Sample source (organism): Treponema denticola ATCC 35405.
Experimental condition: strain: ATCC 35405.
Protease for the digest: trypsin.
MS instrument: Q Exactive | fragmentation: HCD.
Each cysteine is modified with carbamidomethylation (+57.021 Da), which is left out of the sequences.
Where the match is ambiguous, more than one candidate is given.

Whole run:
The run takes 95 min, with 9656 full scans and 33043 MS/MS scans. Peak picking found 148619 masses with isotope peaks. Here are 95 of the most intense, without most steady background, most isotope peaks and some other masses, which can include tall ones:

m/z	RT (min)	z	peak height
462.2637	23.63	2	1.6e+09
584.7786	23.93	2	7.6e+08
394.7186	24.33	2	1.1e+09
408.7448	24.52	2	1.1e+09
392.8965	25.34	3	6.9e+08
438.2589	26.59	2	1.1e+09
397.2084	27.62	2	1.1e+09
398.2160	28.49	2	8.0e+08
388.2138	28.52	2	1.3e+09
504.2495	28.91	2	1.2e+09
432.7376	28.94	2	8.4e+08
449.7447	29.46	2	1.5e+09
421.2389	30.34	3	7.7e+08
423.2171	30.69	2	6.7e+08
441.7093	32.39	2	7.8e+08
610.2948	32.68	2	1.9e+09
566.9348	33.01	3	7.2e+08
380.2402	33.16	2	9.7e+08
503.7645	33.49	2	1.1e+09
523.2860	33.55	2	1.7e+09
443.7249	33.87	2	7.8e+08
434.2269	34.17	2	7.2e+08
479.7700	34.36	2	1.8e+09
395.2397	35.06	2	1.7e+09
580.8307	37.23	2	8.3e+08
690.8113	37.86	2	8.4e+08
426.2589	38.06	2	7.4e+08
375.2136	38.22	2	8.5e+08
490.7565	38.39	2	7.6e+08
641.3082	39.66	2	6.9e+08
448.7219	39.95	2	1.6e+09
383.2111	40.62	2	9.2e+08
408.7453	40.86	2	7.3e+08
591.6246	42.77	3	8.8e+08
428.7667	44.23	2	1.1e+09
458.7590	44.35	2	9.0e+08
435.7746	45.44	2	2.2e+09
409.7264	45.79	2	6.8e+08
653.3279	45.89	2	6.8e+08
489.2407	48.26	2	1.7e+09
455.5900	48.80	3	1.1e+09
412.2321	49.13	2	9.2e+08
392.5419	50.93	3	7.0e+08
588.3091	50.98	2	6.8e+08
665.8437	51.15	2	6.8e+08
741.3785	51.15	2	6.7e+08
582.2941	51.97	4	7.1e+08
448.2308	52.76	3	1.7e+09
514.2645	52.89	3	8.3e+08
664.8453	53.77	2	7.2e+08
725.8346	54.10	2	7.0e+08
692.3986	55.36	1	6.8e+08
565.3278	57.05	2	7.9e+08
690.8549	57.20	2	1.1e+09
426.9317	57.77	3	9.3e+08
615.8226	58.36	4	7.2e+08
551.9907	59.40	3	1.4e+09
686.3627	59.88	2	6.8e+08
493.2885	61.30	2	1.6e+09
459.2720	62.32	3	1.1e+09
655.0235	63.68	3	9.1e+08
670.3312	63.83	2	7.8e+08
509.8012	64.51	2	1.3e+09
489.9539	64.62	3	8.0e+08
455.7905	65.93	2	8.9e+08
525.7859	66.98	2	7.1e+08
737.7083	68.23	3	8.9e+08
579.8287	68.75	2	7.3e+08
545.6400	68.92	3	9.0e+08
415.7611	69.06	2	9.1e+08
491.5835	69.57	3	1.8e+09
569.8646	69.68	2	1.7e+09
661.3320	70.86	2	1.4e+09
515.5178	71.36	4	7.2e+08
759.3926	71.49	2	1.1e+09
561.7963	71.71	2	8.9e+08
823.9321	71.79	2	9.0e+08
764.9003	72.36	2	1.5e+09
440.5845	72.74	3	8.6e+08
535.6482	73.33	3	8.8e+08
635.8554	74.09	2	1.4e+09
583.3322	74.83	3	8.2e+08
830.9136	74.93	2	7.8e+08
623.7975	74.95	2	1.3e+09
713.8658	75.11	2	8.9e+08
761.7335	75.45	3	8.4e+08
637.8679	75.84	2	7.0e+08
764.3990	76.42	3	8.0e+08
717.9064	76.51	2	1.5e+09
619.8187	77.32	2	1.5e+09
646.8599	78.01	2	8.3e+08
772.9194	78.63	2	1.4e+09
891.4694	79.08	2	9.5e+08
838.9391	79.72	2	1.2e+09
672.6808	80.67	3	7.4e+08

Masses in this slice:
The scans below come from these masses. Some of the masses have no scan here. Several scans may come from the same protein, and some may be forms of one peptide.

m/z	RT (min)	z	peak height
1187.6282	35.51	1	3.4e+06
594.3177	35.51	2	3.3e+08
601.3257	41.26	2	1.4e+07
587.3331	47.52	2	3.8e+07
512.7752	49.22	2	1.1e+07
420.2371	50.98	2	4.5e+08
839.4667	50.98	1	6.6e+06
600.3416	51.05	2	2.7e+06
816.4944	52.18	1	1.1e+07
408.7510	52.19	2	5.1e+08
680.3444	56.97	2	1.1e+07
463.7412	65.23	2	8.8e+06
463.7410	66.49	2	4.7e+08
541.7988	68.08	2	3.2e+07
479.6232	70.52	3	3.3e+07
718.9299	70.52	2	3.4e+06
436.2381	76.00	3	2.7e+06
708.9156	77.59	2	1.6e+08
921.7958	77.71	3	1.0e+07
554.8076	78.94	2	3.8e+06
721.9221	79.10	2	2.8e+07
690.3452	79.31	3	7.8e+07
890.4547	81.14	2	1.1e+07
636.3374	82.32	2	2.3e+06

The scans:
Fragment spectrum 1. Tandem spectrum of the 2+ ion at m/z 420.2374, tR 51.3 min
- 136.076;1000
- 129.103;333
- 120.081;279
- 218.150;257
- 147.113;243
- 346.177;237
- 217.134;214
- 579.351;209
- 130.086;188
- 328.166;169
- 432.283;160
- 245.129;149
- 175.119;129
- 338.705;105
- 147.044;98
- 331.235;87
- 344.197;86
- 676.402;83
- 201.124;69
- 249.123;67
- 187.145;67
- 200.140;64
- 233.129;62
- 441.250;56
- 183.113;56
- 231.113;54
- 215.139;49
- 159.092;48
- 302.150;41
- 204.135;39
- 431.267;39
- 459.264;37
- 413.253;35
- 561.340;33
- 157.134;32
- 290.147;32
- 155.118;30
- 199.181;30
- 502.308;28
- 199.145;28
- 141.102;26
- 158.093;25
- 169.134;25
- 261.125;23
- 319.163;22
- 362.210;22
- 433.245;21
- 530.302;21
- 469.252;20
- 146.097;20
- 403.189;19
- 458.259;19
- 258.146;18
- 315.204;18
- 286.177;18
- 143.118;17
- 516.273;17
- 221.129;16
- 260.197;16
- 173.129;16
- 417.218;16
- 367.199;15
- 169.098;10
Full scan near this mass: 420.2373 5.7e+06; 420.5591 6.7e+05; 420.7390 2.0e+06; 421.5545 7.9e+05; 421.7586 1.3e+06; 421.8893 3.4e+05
Matched peaks: immonium F (120.081) | y1-H2O (129.103) | y1-NH3 (130.086) | immonium Y (136.076) | y1 (147.113) | internal TI-CO (187.145) | y2-H2O (200.140) | y2-NH3 (201.124) | internal TI (215.139) | internal PF-CO (217.134) | y2 (218.150) | internal FT-CO (221.129) | internal FT-H2O (231.113) | a2 (233.129) | internal PF (245.129) | internal FT (249.123) | b2 (261.125) | internal TIA (286.177) | internal PFT-H2O (328.166) | y3 (331.235) | y6(2+) (338.705) | internal FTI-H2O (344.197) | internal PFT (346.177) | internal FTI (362.210) | y4 (432.283) | internal FTIA (433.245) | internal PFTI (459.264) | internal PFTIA (530.302) | y5-H2O (561.340) | y5 (579.351) | y6 (676.402)
Possible identities:
1. YPFTIAK | confident
Source protein: Outer membrane protein beta-barrel domain-containing protein (TDE_1717, Q73LZ5)

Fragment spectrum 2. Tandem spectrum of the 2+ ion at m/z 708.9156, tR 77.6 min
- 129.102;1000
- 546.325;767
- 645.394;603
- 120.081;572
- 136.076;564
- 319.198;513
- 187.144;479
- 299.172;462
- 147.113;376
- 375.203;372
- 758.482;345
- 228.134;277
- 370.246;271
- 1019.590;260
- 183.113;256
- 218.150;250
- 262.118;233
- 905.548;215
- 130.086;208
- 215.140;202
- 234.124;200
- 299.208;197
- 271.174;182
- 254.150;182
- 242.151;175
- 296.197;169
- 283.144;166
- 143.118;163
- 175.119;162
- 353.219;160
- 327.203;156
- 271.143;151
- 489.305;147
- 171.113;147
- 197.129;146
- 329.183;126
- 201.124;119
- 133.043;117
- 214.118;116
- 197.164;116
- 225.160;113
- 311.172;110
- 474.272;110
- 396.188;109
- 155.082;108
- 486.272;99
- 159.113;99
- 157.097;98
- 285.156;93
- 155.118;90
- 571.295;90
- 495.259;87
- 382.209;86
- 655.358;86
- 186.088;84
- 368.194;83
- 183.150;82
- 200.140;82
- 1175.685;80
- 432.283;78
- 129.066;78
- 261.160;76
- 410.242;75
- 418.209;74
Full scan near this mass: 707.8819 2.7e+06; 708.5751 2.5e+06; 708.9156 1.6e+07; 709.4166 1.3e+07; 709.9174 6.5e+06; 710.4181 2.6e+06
Matched peaks: immonium F (120.081) | b2 (129.066) | y1-H2O (129.102) | y1-NH3 (130.086) | y1 (147.113) | y2-H2O (200.140) | y2-NH3 (201.124) | internal VGG (214.118) | y2 (218.150) | internal GLG (228.134) | b3 (242.151) | internal GVN (271.143) | b4 (299.172) | y3 (319.198) | internal GLGV (327.203) | internal GGIT (329.183) | internal NFL (375.203) | internal GVNF (418.209) | y4 (432.283) | internal VNFL (474.272) | y5 (489.305) | b6-NH3 (495.259) | y6 (546.325) | y7 (645.394) | y8 (758.482) | y9 (905.548) | y10 (1019.590) | y12 (1175.685)
Possible identities:
1. AGLGVNFLVGGITAK | confident
Source protein: Outer membrane protein beta-barrel domain-containing protein (TDE_1717, Q73LZ5)

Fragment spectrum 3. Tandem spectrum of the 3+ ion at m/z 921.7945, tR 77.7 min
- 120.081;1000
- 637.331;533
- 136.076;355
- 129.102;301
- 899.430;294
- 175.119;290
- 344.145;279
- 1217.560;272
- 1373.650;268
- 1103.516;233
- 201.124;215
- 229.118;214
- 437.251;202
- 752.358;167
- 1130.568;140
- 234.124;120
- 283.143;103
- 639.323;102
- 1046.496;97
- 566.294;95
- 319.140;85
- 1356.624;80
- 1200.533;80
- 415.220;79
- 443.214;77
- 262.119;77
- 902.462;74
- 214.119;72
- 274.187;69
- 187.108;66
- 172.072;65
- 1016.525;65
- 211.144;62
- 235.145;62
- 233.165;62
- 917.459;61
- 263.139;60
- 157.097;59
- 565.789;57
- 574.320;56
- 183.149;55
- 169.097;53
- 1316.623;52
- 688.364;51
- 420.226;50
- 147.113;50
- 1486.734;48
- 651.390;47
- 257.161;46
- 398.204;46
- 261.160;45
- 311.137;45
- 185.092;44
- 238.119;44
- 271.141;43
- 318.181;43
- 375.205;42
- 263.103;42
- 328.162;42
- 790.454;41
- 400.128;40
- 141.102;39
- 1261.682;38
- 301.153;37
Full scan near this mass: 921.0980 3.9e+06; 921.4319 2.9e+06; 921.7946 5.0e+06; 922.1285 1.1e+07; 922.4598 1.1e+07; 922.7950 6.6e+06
Matched peaks: immonium F (120.081) | internal GV-CO (129.102) | immonium Y (136.076) | internal GV (157.097) | internal SV-H2O (169.097) | internal NG (172.072) | y1 (175.119) | internal SV (187.108) | a2 (201.124) | internal VN (214.119) | b2 (229.118) | internal FL-CO (233.165) | internal NF-CO (234.124) | internal YV-CO (235.145) | y2-NH3 (257.161) | internal FL (261.160) | internal NF (262.119) | internal FD (263.103) | internal YV (263.139) | internal GVN (271.141) | y2 (274.187) | internal SVN (301.153) | internal FLG (318.181) | internal NGF (319.140) | internal GVNG (328.162) | b3 (344.145) | internal NFL (375.205) | a4 (415.220) | y3-NH3 (420.226) | y3 (437.251) | b4 (443.214) | b11(2+) (565.789) | y4 (566.294) | y5 (637.331) | b12(2+) (639.323) | y6 (752.358) | y7 (899.430) | b9 (917.459) | b10 (1016.525) | y8 (1046.496) | y9 (1103.516) | b11 (1130.568) | y10-NH3 (1200.533) | y10 (1217.560) | y11 (1316.623) | y12-NH3 (1356.624) | y12 (1373.650) | y13 (1486.734)
Possible identities:
1. VEDVKGTTSVNFLGVNGFFDAEYVR | confident
Source protein: Outer membrane protein beta-barrel domain-containing protein (TDE_1717, Q73LZ5)

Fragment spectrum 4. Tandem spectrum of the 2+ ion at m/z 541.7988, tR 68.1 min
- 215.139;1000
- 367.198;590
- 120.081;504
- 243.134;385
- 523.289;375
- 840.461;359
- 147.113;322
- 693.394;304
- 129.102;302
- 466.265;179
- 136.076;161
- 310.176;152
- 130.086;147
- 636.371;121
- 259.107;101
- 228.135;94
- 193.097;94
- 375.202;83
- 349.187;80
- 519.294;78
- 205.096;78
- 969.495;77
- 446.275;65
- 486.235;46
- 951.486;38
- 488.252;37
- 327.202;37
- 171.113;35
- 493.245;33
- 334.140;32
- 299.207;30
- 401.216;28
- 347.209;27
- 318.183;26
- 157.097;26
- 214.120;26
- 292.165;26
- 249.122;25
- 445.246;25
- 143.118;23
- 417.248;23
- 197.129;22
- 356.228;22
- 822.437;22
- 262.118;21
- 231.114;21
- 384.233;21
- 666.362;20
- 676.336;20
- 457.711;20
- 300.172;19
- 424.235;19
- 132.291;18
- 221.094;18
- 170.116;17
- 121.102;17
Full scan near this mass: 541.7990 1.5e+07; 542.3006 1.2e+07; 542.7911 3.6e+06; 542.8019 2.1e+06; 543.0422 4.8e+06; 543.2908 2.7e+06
Matched peaks: immonium F (120.081) | y1-H2O (129.102) | y1-NH3 (130.086) | immonium Y (136.076) | internal GL-CO (143.118) | y1 (147.113) | internal GV (157.097) | internal GL (171.113) | internal GY-CO (193.097) | internal FG (205.096) | internal GVG (214.120) | a2 (215.139) | internal GY (221.094) | internal GLG (228.135) | b2 (243.134) | y2-H2O (292.165) | y2 (310.176) | internal FGL (318.183) | internal GLGV (327.202) | internal EFG (334.140) | y3-H2O (349.187) | y3 (367.198) | internal FGLG (375.202) | y4 (466.265) | y5 (523.289) | y6 (636.371) | y7 (693.394) | y8 (840.461) | y9-H2O (951.486) | y9 (969.495)
Possible identities:
1. IEFGLGVGYK | confident
Source protein: Outer membrane protein beta-barrel domain-containing protein (TDE_1717, Q73LZ5)

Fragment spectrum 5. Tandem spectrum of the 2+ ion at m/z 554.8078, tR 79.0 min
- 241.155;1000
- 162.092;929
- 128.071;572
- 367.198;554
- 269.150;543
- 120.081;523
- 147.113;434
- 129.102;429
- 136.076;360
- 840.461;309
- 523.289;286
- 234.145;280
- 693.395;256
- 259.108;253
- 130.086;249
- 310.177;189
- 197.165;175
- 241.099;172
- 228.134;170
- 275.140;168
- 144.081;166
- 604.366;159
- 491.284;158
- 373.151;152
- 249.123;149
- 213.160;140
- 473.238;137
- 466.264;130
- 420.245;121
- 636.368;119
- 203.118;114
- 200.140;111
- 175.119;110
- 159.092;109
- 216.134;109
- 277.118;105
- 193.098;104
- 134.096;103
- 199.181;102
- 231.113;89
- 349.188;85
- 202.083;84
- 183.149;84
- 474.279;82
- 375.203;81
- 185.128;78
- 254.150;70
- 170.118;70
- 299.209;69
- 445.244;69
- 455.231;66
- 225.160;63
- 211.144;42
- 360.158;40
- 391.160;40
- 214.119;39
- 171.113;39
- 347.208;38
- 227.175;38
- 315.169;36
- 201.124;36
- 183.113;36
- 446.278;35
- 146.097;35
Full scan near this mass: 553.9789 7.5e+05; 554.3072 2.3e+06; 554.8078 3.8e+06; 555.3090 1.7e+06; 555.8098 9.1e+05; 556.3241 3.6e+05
Relative to scan 4, the neutral mass is about 26.02 Da heavier. The peaks in common include that scan's y1, y2, y3, y4, y5, y6, y7 and y8. Moved by the same mass: scan 4's b2 to 269.150.
Matched peaks: immonium F (120.081) | y1-H2O (129.102) | y1-NH3 (130.086) | immonium Y (136.076) | y1 (147.113) | internal GL (171.113) | internal GVG (214.119) | internal GLG (228.134) | a2 (241.155) | internal EF-CO (249.123) | internal EF-H2O (259.108) | b2 (269.150) | internal EF (277.118) | y2 (310.177) | y3-H2O (349.188) | y3 (367.198) | internal FGLG (375.203) | a4 (445.244) | b4-H2O (455.231) | y4 (466.264) | b4 (473.238) | y5 (523.289) | y6 (636.368) | y7 (693.395) | y8 (840.461)
Possible identities:
1. (+26)-IEFGLGVGYK | probable
Source protein: Outer membrane protein beta-barrel domain-containing protein (TDE_1717, Q73LZ5)

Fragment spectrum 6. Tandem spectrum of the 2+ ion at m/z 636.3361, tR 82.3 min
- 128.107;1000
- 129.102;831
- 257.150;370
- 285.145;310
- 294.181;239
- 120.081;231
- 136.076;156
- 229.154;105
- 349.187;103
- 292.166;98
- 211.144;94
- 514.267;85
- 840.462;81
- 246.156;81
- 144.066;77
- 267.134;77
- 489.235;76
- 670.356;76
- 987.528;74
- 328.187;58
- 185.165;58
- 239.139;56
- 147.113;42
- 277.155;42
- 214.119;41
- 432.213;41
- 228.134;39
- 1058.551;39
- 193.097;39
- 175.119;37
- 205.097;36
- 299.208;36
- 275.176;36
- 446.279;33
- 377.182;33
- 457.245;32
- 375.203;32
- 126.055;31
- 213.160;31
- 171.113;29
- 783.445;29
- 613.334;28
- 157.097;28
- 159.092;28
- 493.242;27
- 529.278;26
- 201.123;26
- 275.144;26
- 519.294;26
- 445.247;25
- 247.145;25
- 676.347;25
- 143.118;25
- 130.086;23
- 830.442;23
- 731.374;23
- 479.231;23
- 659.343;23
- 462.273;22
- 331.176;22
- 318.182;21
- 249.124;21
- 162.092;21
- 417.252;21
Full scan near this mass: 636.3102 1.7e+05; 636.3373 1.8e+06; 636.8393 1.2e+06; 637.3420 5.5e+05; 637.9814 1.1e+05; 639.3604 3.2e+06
Matched peaks: immonium F (120.081) | a1 (128.107) | internal GV-CO (129.102) | immonium Y (136.076) | internal GL-CO (143.118) | internal GV (157.097) | internal GL (171.113) | internal FG (205.097) | internal GVG (214.119) | internal GLG (228.134) | a2 (257.150) | b2-H2O (267.134) | y2-NH3 (277.155) | b2 (285.145) | internal YK (292.166) | y2 (294.181) | internal FGL (318.182) | internal GYK (349.187) | internal FGLG (375.203) | internal GVGY (377.182) | b3 (432.213) | y3 (457.245) | b4 (489.235) | y4 (514.267) | y5 (613.334) | b6 (659.343) | y6 (670.356) | y7 (783.445) | y8 (840.462) | y9 (987.528)
Possible identities:
1. (ac)-IEFGLGVGYKF | probable
Source protein: Outer membrane protein beta-barrel domain-containing protein (TDE_1717, Q73LZ5)

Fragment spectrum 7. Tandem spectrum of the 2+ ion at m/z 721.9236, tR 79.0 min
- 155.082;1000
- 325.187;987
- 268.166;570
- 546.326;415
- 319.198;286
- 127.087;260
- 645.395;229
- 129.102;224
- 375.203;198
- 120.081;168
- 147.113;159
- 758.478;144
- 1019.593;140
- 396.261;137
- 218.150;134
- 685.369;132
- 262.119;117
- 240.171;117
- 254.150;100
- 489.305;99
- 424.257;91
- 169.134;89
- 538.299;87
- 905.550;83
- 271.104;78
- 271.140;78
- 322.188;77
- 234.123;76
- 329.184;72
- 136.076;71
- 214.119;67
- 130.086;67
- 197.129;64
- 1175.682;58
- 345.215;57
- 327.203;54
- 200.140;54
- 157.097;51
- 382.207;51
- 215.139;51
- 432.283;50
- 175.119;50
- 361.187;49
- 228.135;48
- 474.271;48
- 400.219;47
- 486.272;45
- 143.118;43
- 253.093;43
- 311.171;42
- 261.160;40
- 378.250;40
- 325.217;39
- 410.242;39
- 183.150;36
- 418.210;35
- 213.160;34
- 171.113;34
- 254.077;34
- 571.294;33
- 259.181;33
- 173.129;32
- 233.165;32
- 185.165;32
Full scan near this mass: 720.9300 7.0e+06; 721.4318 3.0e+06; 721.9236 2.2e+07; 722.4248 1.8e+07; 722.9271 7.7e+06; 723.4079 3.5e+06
Compared with scan 2, the neutral mass is about 26.02 Da heavier. Shared peaks include that scan's y4, y5, y6, y7, y8, y9, y10 and y12. Moved by the same mass: that scan's b2 to 155.082, b3 to 268.166, b4 to 325.187.
Matched peaks: immonium F (120.081) | a2 (127.087) | y1-H2O (129.102) | y1-NH3 (130.086) | internal GL-CO (143.118) | y1 (147.113) | b2 (155.082) | internal GV (157.097) | internal GL (171.113) | internal LV-CO (185.165) | internal IT-H2O (197.129) | y2-H2O (200.140) | internal LV (213.160) | internal VN (214.119) | internal IT (215.139) | y2 (218.150) | internal GLG (228.135) | internal FL-CO (233.165) | internal NF-CO (234.123) | a3 (240.171) | internal FL (261.160) | internal NF (262.119) | b3 (268.166) | internal GVN (271.140) | y3 (319.198) | b4 (325.187) | internal GLGV (327.203) | internal GGIT (329.184) | internal VNF (361.187) | internal NFL (375.203) | a5 (396.261) | internal GVNF (418.210) | b5 (424.257) | y4 (432.283) | internal VNFL (474.271) | y5 (489.305) | b6 (538.299) | y6 (546.326) | y7 (645.395) | b7 (685.369) | y8 (758.478) | y9 (905.550) | y10 (1019.593) | y12 (1175.682)
Possible identities:
1. (+26)-AGLGVNFLVGGITAK | probable
Source protein: Outer membrane protein beta-barrel domain-containing protein (TDE_1717, Q73LZ5)

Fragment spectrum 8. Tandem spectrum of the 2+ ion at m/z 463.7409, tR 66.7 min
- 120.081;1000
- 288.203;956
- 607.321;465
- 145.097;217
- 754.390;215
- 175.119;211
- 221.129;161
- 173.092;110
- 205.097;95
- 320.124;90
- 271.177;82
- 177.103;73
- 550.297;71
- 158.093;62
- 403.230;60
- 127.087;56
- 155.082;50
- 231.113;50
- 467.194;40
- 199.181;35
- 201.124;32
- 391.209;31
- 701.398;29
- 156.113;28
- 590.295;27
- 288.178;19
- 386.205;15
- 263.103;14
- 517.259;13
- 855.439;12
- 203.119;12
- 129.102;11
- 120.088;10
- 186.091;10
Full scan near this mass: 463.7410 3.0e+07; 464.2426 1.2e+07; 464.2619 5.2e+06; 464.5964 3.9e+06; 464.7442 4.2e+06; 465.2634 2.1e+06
Matched peaks: immonium F (120.081) | a2 (145.097) | b2-H2O (155.082) | y1-NH3 (158.093) | b2 (173.092) | y1 (175.119) | internal FG-CO (177.103) | internal FG (205.097) | internal FD (263.103) | y2-NH3 (271.177) | y2 (288.203) | internal GFD (320.124) | y3-NH3 (386.205) | y3 (403.230) | internal FGFD (467.194) | y4 (550.297) | y5-NH3 (590.295) | y5 (607.321) | y6 (754.390) | y7 (855.439)
Possible identities:
1. ATFGFDLR | confident
Source protein: Outer membrane protein beta-barrel domain-containing protein (TDE_1717, Q73LZ5)

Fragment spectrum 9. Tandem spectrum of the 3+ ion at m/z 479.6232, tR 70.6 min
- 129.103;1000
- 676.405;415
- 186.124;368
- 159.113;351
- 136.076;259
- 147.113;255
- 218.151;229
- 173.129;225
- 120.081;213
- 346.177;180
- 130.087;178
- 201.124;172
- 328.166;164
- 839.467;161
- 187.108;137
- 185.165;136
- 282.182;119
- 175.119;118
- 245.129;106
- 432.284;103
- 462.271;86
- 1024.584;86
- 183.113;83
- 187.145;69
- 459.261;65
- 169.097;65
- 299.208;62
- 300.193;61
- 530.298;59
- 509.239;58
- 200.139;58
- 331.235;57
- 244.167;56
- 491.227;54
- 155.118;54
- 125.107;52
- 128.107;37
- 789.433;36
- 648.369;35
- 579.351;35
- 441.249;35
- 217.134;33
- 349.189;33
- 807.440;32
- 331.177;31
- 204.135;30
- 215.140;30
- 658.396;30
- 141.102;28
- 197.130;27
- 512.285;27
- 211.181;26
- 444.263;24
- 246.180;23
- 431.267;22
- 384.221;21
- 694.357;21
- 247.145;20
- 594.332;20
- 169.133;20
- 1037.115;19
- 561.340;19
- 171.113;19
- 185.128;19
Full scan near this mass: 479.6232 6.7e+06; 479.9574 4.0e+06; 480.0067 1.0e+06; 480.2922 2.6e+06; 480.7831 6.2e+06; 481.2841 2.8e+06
Against scan 1, this peptide measures about 597.39 Da heavier. Recurring here: that scan's y1, y2, y3, y4, y5 and y6.
Matched peaks: immonium F (120.081) | y1-H2O (129.103) | y1-NH3 (130.087) | immonium Y (136.076) | y1 (147.113) | internal SV-CO (159.113) | internal SV-H2O (169.097) | internal LG (171.113) | a2 (173.129) | b2-H2O (183.113) | internal IA (185.128) | internal GK (186.124) | internal SV (187.108) | internal TI-CO (187.145) | internal TI-H2O (197.130) | y2-H2O (200.139) | b2 (201.124) | internal TI (215.140) | internal PF-CO (217.134) | y2 (218.151) | internal PF (245.129) | b3-H2O (282.182) | internal LGK (299.208) | b3 (300.193) | internal PFT-H2O (328.166) | y3 (331.235) | internal PFT (346.177) | internal GKY (349.189) | y4 (432.284) | internal PFTI (459.261) | internal LGKY (462.271) | internal YPFT (509.239) | internal PFTIA (530.298) | y5-H2O (561.340) | y5 (579.351) | y6-H2O (658.396) | y6 (676.405) | y7 (839.467) | y9 (1024.584)
Possible identities:
1. LSVLGKYPFTIAK | confident
Source protein: Outer membrane protein beta-barrel domain-containing protein (TDE_1717, Q73LZ5)

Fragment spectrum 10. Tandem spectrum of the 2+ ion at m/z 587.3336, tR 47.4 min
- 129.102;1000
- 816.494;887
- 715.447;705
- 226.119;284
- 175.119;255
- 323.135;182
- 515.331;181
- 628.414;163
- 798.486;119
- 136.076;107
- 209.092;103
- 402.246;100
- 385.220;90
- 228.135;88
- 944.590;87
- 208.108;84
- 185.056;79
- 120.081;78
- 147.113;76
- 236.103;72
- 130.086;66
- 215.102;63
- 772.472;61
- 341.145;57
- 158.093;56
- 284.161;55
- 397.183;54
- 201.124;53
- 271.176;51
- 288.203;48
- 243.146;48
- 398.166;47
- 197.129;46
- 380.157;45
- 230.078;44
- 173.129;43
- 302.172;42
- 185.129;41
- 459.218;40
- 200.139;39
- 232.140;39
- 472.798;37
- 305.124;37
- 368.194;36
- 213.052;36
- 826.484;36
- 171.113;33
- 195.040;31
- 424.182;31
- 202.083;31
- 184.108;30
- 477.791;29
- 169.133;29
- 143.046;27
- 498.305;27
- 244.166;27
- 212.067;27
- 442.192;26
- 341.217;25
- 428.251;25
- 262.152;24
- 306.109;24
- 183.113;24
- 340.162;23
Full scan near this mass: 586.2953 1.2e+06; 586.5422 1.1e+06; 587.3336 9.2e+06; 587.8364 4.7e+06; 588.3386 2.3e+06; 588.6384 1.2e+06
Matched peaks: y1-NH3 (158.093) | internal SL-CO (173.129) | y1 (175.119) | internal SL-H2O (183.113) | internal IN-CO (200.139) | internal SL (201.124) | a2 (202.083) | b2-H2O (212.067) | b2-NH3 (213.052) | internal IN (228.135) | b2 (230.078) | internal NK (243.146) | y2-NH3 (271.176) | internal TSL-H2O (284.161) | y2 (288.203) | internal TSL (302.172) | b3-H2O (340.162) | b3-NH3 (341.145) | internal LIN (341.217) | y3-NH3 (385.220) | y3 (402.246) | internal SLIN (428.251) | b4-NH3 (442.192) | b4 (459.218) | y8(2+) (472.798) | y4-NH3 (498.305) | y4 (515.331) | y5 (628.414) | y6 (715.447) | y7-H2O (798.486) | y7 (816.494) | y8 (944.590)
Possible identities:
1. DNKTSLINLR | confident
Source protein: Outer membrane protein beta-barrel domain-containing protein (TDE_1717, Q73LZ5)

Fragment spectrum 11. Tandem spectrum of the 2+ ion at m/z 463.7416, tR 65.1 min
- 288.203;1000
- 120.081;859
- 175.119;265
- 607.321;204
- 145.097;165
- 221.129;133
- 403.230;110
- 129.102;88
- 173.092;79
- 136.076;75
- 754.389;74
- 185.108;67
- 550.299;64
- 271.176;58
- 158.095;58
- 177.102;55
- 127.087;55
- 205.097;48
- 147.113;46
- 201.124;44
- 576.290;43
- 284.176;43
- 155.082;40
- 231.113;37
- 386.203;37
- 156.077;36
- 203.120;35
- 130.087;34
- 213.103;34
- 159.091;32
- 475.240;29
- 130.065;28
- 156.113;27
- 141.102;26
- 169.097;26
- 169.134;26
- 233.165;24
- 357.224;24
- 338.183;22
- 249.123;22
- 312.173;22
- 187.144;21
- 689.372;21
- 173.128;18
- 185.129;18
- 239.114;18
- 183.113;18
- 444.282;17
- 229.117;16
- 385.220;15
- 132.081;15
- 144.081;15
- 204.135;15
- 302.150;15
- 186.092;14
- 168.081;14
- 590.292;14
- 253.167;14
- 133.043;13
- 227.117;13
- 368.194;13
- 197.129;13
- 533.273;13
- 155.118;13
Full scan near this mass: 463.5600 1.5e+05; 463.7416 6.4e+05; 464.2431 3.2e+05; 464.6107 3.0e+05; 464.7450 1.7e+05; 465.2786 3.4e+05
The same precursor as scan 8, but 2 min earlier. Recurring here: that scan's b2, y1, y2, y3, y4, y5 and y6.
Matched peaks: immonium F (120.081) | a2 (145.097) | b2-H2O (155.082) | y1-NH3 (158.095) | b2 (173.092) | y1 (175.119) | internal FG-CO (177.102) | internal DL-CO (201.124) | internal FG (205.097) | internal TF-CO (221.129) | internal DL (229.117) | internal TF-H2O (231.113) | internal TF (249.123) | y2-NH3 (271.176) | y2 (288.203) | b3-H2O (302.150) | y3-H2O (385.220) | y3-NH3 (386.203) | y3 (403.230) | y4-NH3 (533.273) | y4 (550.299) | y5-NH3 (590.292) | y5 (607.321) | y6 (754.389)
Possible identities:
1. ATFGFDLR | confident
Source protein: Outer membrane protein beta-barrel domain-containing protein (TDE_1717, Q73LZ5)

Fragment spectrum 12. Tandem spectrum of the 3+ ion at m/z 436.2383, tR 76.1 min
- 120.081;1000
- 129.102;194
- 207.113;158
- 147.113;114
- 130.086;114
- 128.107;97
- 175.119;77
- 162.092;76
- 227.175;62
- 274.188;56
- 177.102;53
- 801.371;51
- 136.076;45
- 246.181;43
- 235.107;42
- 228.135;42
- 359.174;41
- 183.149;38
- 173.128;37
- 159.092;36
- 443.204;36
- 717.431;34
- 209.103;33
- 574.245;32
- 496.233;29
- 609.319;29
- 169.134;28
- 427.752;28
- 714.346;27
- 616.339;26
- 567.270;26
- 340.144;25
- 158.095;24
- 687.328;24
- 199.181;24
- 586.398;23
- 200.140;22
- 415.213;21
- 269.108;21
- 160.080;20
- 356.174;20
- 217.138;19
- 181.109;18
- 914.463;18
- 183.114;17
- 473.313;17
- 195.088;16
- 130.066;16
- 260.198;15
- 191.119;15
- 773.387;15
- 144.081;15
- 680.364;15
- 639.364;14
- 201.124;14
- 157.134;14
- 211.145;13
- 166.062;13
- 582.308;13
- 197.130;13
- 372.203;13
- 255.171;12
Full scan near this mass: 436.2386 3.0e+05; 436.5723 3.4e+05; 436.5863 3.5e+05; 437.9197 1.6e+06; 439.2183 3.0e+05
Matched peaks: immonium F (120.081) | y1-H2O (129.102) | y1-NH3 (130.086) | y1 (147.113) | internal AH-CO (181.109) | internal LN-CO (200.140) | a2 (207.113) | internal AH (209.103) | internal LN (228.135) | b2 (235.107) | y2 (246.181) | internal HM (269.108) | internal AHM (340.144) | internal FAH (356.174) | internal MLN (359.174) | y7(2+) (427.752) | internal SFAH (443.204) | y4 (473.313) | internal HMLN (496.233) | y5 (586.398) | y6 (717.431)
Possible identities:
1. FSFAHMLNIVK | confident
Source protein: Outer membrane protein beta-barrel domain-containing protein (TDE_1717, Q73LZ5)

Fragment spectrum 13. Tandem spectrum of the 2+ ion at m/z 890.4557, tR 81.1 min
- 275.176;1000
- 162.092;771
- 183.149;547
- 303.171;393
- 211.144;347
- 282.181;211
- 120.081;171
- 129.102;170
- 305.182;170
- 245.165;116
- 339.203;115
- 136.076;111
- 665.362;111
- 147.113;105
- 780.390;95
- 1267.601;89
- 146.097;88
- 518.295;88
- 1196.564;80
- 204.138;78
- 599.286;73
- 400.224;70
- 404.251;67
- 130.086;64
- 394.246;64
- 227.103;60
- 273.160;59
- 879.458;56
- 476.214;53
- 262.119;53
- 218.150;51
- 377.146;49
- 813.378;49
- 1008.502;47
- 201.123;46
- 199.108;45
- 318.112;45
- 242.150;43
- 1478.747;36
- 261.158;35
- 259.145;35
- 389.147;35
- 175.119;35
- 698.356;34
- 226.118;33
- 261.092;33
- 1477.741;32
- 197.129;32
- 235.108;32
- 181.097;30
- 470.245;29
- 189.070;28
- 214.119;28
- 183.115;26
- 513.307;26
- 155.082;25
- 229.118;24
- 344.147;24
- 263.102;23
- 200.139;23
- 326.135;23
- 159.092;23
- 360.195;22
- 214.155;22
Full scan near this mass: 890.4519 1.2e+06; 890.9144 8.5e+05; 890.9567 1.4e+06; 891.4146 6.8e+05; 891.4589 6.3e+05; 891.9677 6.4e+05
Matched peaks: immonium F (120.081) | y1-H2O (129.102) | y1-NH3 (130.086) | immonium Y (136.076) | y1 (147.113) | internal PL-CO (183.149) | internal GM (189.070) | y2-H2O (200.139) | y2-NH3 (201.123) | internal PL (211.144) | internal NV (214.119) | y2 (218.150) | internal EV (229.118) | internal DF-CO (235.108) | internal LAG (242.150) | internal ME (261.092) | internal FN (262.119) | internal DF (263.102) | a2 (275.176) | internal PLA (282.181) | b2 (303.171) | y3 (305.182) | internal GME (318.112) | internal EVD-H2O (326.135) | internal PLAG (339.203) | internal EVD (344.147) | internal DFN (377.146) | internal AGME (389.147) | b3 (400.224) | y4 (404.251) | internal PLAGM (470.245) | internal VDFN (476.214) | b4 (513.307) | y5 (518.295) | internal PLAGME (599.286) | y6 (665.362) | y7 (780.390) | y8 (879.458) | y9 (1008.502) | y11 (1196.564) | y12 (1267.601) | y14 (1477.741) | y14 M+1 (1478.747)
Possible identities:
1. (+26)-LYPLAGMEVDFNVSAK | probable
Source protein: Outer membrane protein beta-barrel domain-containing protein (TDE_1717, Q73LZ5)

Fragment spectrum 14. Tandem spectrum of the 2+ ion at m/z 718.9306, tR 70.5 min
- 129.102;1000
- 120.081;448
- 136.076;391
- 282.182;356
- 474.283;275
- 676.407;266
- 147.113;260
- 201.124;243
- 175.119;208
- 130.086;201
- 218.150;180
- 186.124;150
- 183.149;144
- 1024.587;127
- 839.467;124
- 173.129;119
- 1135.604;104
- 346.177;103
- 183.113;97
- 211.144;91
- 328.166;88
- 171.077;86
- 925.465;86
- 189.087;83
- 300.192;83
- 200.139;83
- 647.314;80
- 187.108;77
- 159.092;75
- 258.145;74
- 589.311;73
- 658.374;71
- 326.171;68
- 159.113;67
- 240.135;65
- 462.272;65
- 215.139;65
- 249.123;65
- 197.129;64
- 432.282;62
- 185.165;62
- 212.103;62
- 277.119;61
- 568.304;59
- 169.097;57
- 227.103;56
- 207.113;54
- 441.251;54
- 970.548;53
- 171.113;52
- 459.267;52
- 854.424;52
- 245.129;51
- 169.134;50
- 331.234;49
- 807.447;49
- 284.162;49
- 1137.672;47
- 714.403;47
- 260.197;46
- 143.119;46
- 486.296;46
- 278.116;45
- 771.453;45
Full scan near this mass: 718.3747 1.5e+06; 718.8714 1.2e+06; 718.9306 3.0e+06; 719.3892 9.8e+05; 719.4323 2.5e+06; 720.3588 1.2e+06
The same neutral mass as scan 9, in a different charge state and at about the same time. Shared peaks include that scan's b3, y1, y2, y3, y4, y6, y7 and y9.
Matched peaks: immonium F (120.081) | y1-H2O (129.102) | y1-NH3 (130.086) | immonium Y (136.076) | internal LG-CO (143.119) | y1 (147.113) | internal SV-CO (159.113) | internal SV-H2O (169.097) | internal LG (171.113) | a2 (173.129) | b2-H2O (183.113) | internal GK (186.124) | internal SV (187.108) | internal TI-H2O (197.129) | y2-H2O (200.139) | b2 (201.124) | internal TI (215.139) | y2 (218.150) | internal PF (245.129) | internal FT (249.123) | b3-H2O (282.182) | b3 (300.192) | internal PFT-H2O (328.166) | y3 (331.234) | internal PFT (346.177) | y4 (432.282) | internal LGKY (462.272) | y6 (676.407) | y7 (839.467) | y9 (1024.587) | y10 (1137.672)
Possible identities:
1. LSVLGKYPFTIAK | confident
Source protein: Outer membrane protein beta-barrel domain-containing protein (TDE_1717, Q73LZ5)

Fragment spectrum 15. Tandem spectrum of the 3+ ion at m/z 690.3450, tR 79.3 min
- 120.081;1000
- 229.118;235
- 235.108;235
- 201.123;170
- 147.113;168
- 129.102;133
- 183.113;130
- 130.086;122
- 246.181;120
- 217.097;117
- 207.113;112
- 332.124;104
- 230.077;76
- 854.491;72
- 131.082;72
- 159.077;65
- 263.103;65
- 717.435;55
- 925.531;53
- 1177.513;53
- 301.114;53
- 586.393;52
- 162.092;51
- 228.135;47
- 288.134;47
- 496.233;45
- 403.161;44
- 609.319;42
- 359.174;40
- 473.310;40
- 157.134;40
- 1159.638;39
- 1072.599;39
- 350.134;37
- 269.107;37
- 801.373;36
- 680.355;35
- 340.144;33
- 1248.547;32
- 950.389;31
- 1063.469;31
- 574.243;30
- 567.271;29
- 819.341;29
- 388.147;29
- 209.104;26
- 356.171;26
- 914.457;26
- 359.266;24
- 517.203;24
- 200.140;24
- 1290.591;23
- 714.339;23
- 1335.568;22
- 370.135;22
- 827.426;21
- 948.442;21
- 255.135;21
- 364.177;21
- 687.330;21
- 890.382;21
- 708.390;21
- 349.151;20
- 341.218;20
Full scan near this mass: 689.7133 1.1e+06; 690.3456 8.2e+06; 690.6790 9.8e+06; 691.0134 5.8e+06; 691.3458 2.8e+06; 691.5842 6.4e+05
Relative to scan 12, the neutral mass is about 762.32 Da heavier. The peaks in common include scan 12's y1, y2, y4, y5 and y6.
Matched peaks: immonium F (120.081) | y1-H2O (129.102) | y1-NH3 (130.086) | internal SA-CO (131.082) | y1 (147.113) | internal SA (159.077) | internal LN-CO (200.140) | a2 (201.123) | internal FS-CO (207.113) | internal AH (209.104) | internal FS-H2O (217.097) | internal LN (228.135) | b2 (229.118) | internal GGD (230.077) | internal FS (235.108) | y2 (246.181) | internal DF (263.103) | internal HM (269.107) | internal AGGD (301.114) | internal DFS-H2O (332.124) | internal AHM (340.144) | internal LNI (341.218) | internal DFS (350.134) | internal FAH (356.171) | internal MLN (359.174) | y3 (359.266) | y4 (473.310) | internal HMLN (496.233) | y5 (586.393) | y6 (717.435) | y7 (854.491) | y8 (925.531) | y9 (1072.599) | y10 (1159.638)
Possible identities:
1. LDFSAGGDFSFAHMLNIVK | confident
Source protein: Outer membrane protein beta-barrel domain-containing protein (TDE_1717, Q73LZ5)

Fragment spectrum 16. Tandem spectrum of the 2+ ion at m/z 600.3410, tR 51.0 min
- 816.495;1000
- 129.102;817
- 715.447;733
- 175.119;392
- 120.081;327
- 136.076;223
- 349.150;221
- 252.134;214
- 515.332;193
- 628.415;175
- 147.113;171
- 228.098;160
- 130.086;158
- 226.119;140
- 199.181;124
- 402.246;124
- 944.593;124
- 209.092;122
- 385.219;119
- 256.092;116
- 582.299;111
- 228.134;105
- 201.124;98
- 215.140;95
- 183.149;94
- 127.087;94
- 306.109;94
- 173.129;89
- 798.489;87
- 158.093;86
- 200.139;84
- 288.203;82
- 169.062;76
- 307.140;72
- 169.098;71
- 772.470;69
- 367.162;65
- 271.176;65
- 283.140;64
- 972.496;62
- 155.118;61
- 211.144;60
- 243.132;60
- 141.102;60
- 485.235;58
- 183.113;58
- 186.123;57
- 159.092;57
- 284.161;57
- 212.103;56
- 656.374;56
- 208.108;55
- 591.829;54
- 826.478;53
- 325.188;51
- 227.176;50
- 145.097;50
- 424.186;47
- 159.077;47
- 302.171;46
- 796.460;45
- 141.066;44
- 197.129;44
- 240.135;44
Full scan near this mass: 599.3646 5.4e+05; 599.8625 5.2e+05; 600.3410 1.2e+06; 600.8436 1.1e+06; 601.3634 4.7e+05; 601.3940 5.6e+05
Relative to scan 10, the neutral mass is about 26.01 Da heavier. The peaks in common include that scan's y1, y2, y3, y4, y5, y6, y7 and y8. Moved by the same mass: scan 10's b2 to 256.092, b4 to 485.235.
Matched peaks: y1-NH3 (158.093) | internal SL-CO (173.129) | y1 (175.119) | internal SL-H2O (183.113) | internal LI-CO (199.181) | internal IN-CO (200.139) | internal SL (201.124) | internal LI (227.176) | a2 (228.098) | internal IN (228.134) | b2 (256.092) | y2-NH3 (271.176) | internal TSL-H2O (284.161) | y2 (288.203) | internal TSL (302.171) | b3-NH3 (367.162) | y3-NH3 (385.219) | y3 (402.246) | b4 (485.235) | y4 (515.332) | precursor-NH3(2+) (591.829) | y5 (628.415) | y6 (715.447) | y7-H2O (798.489) | y7 (816.495) | y8 (944.593)
Possible identities:
1. (+26)-DNKTSLINLR | probable
Source protein: Outer membrane protein beta-barrel domain-containing protein (TDE_1717, Q73LZ5)

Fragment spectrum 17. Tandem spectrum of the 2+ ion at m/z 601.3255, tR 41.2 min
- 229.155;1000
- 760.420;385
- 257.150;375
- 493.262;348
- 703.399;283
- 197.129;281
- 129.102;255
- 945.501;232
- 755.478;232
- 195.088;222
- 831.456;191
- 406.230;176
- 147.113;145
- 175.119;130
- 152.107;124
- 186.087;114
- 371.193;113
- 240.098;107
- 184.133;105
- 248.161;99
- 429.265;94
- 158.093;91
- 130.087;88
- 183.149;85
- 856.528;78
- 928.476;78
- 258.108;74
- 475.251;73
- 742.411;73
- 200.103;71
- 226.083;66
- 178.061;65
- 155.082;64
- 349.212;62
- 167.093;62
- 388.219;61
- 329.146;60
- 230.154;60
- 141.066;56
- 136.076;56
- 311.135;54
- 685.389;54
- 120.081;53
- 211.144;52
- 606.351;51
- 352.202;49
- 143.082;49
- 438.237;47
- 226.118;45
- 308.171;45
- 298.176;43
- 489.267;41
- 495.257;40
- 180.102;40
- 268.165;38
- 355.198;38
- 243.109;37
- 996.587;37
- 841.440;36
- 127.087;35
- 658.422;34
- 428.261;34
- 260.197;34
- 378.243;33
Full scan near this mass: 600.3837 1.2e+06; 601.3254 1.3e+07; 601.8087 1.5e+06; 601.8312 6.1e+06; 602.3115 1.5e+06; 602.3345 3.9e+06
Matched peaks: internal GP-CO (127.087) | y1-H2O (129.102) | y1-NH3 (130.087) | y1 (147.113) | internal GP (155.082) | internal NA-CO (158.093) | internal PL-CO (183.149) | internal NA (186.087) | internal PL (211.144) | internal AGP (226.118) | a2 (229.155) | internal E(me)N-H2O (240.098) | internal NAG (243.109) | y2 (248.161) | b2 (257.150) | internal E(me)N (258.108) | internal GPL (268.165) | internal PLS (298.176) | internal E(me)NA-H2O (311.135) | internal E(me)NA (329.146) | y3 (349.212) | y7(2+) (352.202) | internal GPLS (355.198) | b3 (371.193) | y4-H2O (388.219) | y4 (406.230) | y5-H2O (475.251) | y5 (493.262) | y6 (606.351) | y7-H2O (685.389) | y7 (703.399) | y8-H2O (742.411) | y8 (760.420) | y9 (831.456) | y10-NH3 (928.476) | y10 (945.501)
Possible identities:
1. LE(me)NAGPLSGTTK | probable
Source protein: Outer membrane protein beta-barrel domain-containing protein (TDE_1717, Q73LZ5)

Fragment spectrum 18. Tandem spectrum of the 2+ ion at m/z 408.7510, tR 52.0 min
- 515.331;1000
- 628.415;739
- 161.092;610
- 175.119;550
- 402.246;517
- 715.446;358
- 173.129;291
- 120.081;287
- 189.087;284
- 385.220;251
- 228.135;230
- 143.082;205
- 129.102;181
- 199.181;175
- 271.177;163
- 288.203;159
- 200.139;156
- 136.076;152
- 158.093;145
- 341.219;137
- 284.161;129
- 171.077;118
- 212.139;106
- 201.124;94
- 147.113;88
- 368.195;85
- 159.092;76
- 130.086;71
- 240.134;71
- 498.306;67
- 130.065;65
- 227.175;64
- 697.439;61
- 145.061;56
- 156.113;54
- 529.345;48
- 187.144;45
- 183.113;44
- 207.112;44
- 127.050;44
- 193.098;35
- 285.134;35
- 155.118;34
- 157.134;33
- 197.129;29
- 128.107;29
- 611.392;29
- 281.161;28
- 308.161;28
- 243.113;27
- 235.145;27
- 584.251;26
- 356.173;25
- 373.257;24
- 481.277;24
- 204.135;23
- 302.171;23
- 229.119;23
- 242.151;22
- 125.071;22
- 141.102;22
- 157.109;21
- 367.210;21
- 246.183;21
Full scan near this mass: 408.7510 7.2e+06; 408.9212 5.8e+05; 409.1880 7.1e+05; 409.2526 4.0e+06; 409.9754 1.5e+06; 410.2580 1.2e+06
Relative to scan 10, the neutral mass is about 357.17 Da lighter. Shared peaks include scan 10's y1, y2, y3, y4, y5 and y6.
Matched peaks: y1-H2O (157.109) | y1-NH3 (158.093) | a2 (161.092) | b2-H2O (171.077) | internal SL-CO (173.129) | y1 (175.119) | internal SL-H2O (183.113) | b2 (189.087) | internal LI-CO (199.181) | internal IN-CO (200.139) | internal SL (201.124) | internal LI (227.175) | internal IN (228.135) | y2-NH3 (271.177) | b3-H2O (284.161) | y2 (288.203) | b3 (302.171) | internal LIN (341.219) | y3-NH3 (385.220) | y3 (402.246) | y4-NH3 (498.306) | y4 (515.331) | y5-NH3 (611.392) | y5 (628.415) | y6-H2O (697.439) | y6 (715.446)
Possible identities:
1. TSLINLR | confident
Source protein: Outer membrane protein beta-barrel domain-containing protein (TDE_1717, Q73LZ5)

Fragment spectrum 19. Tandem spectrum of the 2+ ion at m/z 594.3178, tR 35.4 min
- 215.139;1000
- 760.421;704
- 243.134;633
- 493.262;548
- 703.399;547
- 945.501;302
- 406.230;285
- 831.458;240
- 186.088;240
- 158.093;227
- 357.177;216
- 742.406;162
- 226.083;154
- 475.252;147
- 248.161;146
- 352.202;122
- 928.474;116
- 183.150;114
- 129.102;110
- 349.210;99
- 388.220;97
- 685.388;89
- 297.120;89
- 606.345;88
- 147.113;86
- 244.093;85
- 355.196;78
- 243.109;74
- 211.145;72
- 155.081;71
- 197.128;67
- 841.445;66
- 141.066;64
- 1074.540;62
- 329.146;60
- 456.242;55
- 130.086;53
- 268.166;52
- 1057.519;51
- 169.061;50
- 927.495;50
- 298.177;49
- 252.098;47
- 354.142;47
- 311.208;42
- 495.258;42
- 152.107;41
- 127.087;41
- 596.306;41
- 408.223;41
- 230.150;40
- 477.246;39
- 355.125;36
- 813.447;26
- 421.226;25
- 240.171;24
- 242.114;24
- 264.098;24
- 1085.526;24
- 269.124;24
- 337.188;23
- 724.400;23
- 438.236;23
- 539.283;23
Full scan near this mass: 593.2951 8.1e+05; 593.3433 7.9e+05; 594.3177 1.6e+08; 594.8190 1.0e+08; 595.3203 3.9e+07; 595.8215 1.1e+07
Against scan 17, this peptide measures about 14.02 Da lighter. Recurring here: scan 17's y4, y5, y6, y7, y7(2+), y8, y9 and y10. Shifted by that mass: that scan's b2 to 243.134, b3 to 357.177.
Matched peaks: internal GP-CO (127.087) | y1-H2O (129.102) | y1-NH3 (130.086) | y1 (147.113) | internal GP (155.081) | internal NA-CO (158.093) | internal PL-CO (183.150) | internal NA (186.088) | internal PL (211.145) | a2 (215.139) | internal EN-H2O (226.083) | y2-H2O (230.150) | internal NAG (243.109) | b2 (243.134) | internal EN (244.093) | y2 (248.161) | internal GPL (268.166) | internal PLS (298.177) | y3 (349.210) | y7(2+) (352.202) | internal GPLS (355.196) | b3 (357.177) | y4-H2O (388.220) | y4 (406.230) | y5-H2O (475.252) | y5 (493.262) | y6 (606.345) | y7-H2O (685.388) | y7 (703.399) | y8-H2O (742.406) | y8 (760.421) | y9-H2O (813.447) | y9 (831.458) | y10-H2O (927.495) | y10-NH3 (928.474) | y10 (945.501) | y11-NH3 (1057.519) | y11 (1074.540)
Possible identities:
1. LENAGPLSGTTK | confident
Source protein: Outer membrane protein beta-barrel domain-containing protein (TDE_1717, Q73LZ5)

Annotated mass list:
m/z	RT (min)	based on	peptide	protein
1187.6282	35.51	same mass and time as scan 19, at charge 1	LENAGPLSGTTK	Outer membrane protein beta-barrel domain-containing protein (Q73LZ5)
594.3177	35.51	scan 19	LENAGPLSGTTK	Outer membrane protein beta-barrel domain-containing protein (Q73LZ5)
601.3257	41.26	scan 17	LE(me)NAGPLSGTTK	Outer membrane protein beta-barrel domain-containing protein (Q73LZ5)
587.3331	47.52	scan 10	DNKTSLINLR	Outer membrane protein beta-barrel domain-containing protein (Q73LZ5)
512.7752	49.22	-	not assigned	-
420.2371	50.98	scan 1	YPFTIAK	Outer membrane protein beta-barrel domain-containing protein (Q73LZ5)
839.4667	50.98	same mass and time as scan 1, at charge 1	YPFTIAK	Outer membrane protein beta-barrel domain-containing protein (Q73LZ5)
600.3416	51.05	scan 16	(+26)-DNKTSLINLR	Outer membrane protein beta-barrel domain-containing protein (Q73LZ5)
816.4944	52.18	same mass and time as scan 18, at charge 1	TSLINLR	Outer membrane protein beta-barrel domain-containing protein (Q73LZ5)
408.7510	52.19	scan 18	TSLINLR	Outer membrane protein beta-barrel domain-containing protein (Q73LZ5)
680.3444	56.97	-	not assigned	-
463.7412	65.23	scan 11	ATFGFDLR	Outer membrane protein beta-barrel domain-containing protein (Q73LZ5)
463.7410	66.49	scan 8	ATFGFDLR	Outer membrane protein beta-barrel domain-containing protein (Q73LZ5)
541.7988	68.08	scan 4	IEFGLGVGYK	Outer membrane protein beta-barrel domain-containing protein (Q73LZ5)
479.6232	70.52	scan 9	LSVLGKYPFTIAK	Outer membrane protein beta-barrel domain-containing protein (Q73LZ5)
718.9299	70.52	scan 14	LSVLGKYPFTIAK	Outer membrane protein beta-barrel domain-containing protein (Q73LZ5)
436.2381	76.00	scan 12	FSFAHMLNIVK	Outer membrane protein beta-barrel domain-containing protein (Q73LZ5)
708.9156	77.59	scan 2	AGLGVNFLVGGITAK	Outer membrane protein beta-barrel domain-containing protein (Q73LZ5)
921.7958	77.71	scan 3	VEDVKGTTSVNFLGVNGFFDAEYVR	Outer membrane protein beta-barrel domain-containing protein (Q73LZ5)
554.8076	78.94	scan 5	(+26)-IEFGLGVGYK	Outer membrane protein beta-barrel domain-containing protein (Q73LZ5)
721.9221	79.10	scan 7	(+26)-AGLGVNFLVGGITAK	Outer membrane protein beta-barrel domain-containing protein (Q73LZ5)
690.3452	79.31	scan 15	LDFSAGGDFSFAHMLNIVK	Outer membrane protein beta-barrel domain-containing protein (Q73LZ5)
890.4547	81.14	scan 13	(+26)-LYPLAGMEVDFNVSAK	Outer membrane protein beta-barrel domain-containing protein (Q73LZ5)
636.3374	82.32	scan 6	(ac)-IEFGLGVGYKF	Outer membrane protein beta-barrel domain-containing protein (Q73LZ5)

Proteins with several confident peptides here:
- Scans 1, 2, 3, 4, 5, 6, 7, 8, 9, 10, 11, 12, 13, 14, 15, 16, 17, 18 and 19: 13 peptides of Outer membrane protein beta-barrel domain-containing protein (TDE_1717, Q73LZ5). These scans cover residues 21-114, 118-133, 176-183 and 206-216 of its 216 residues.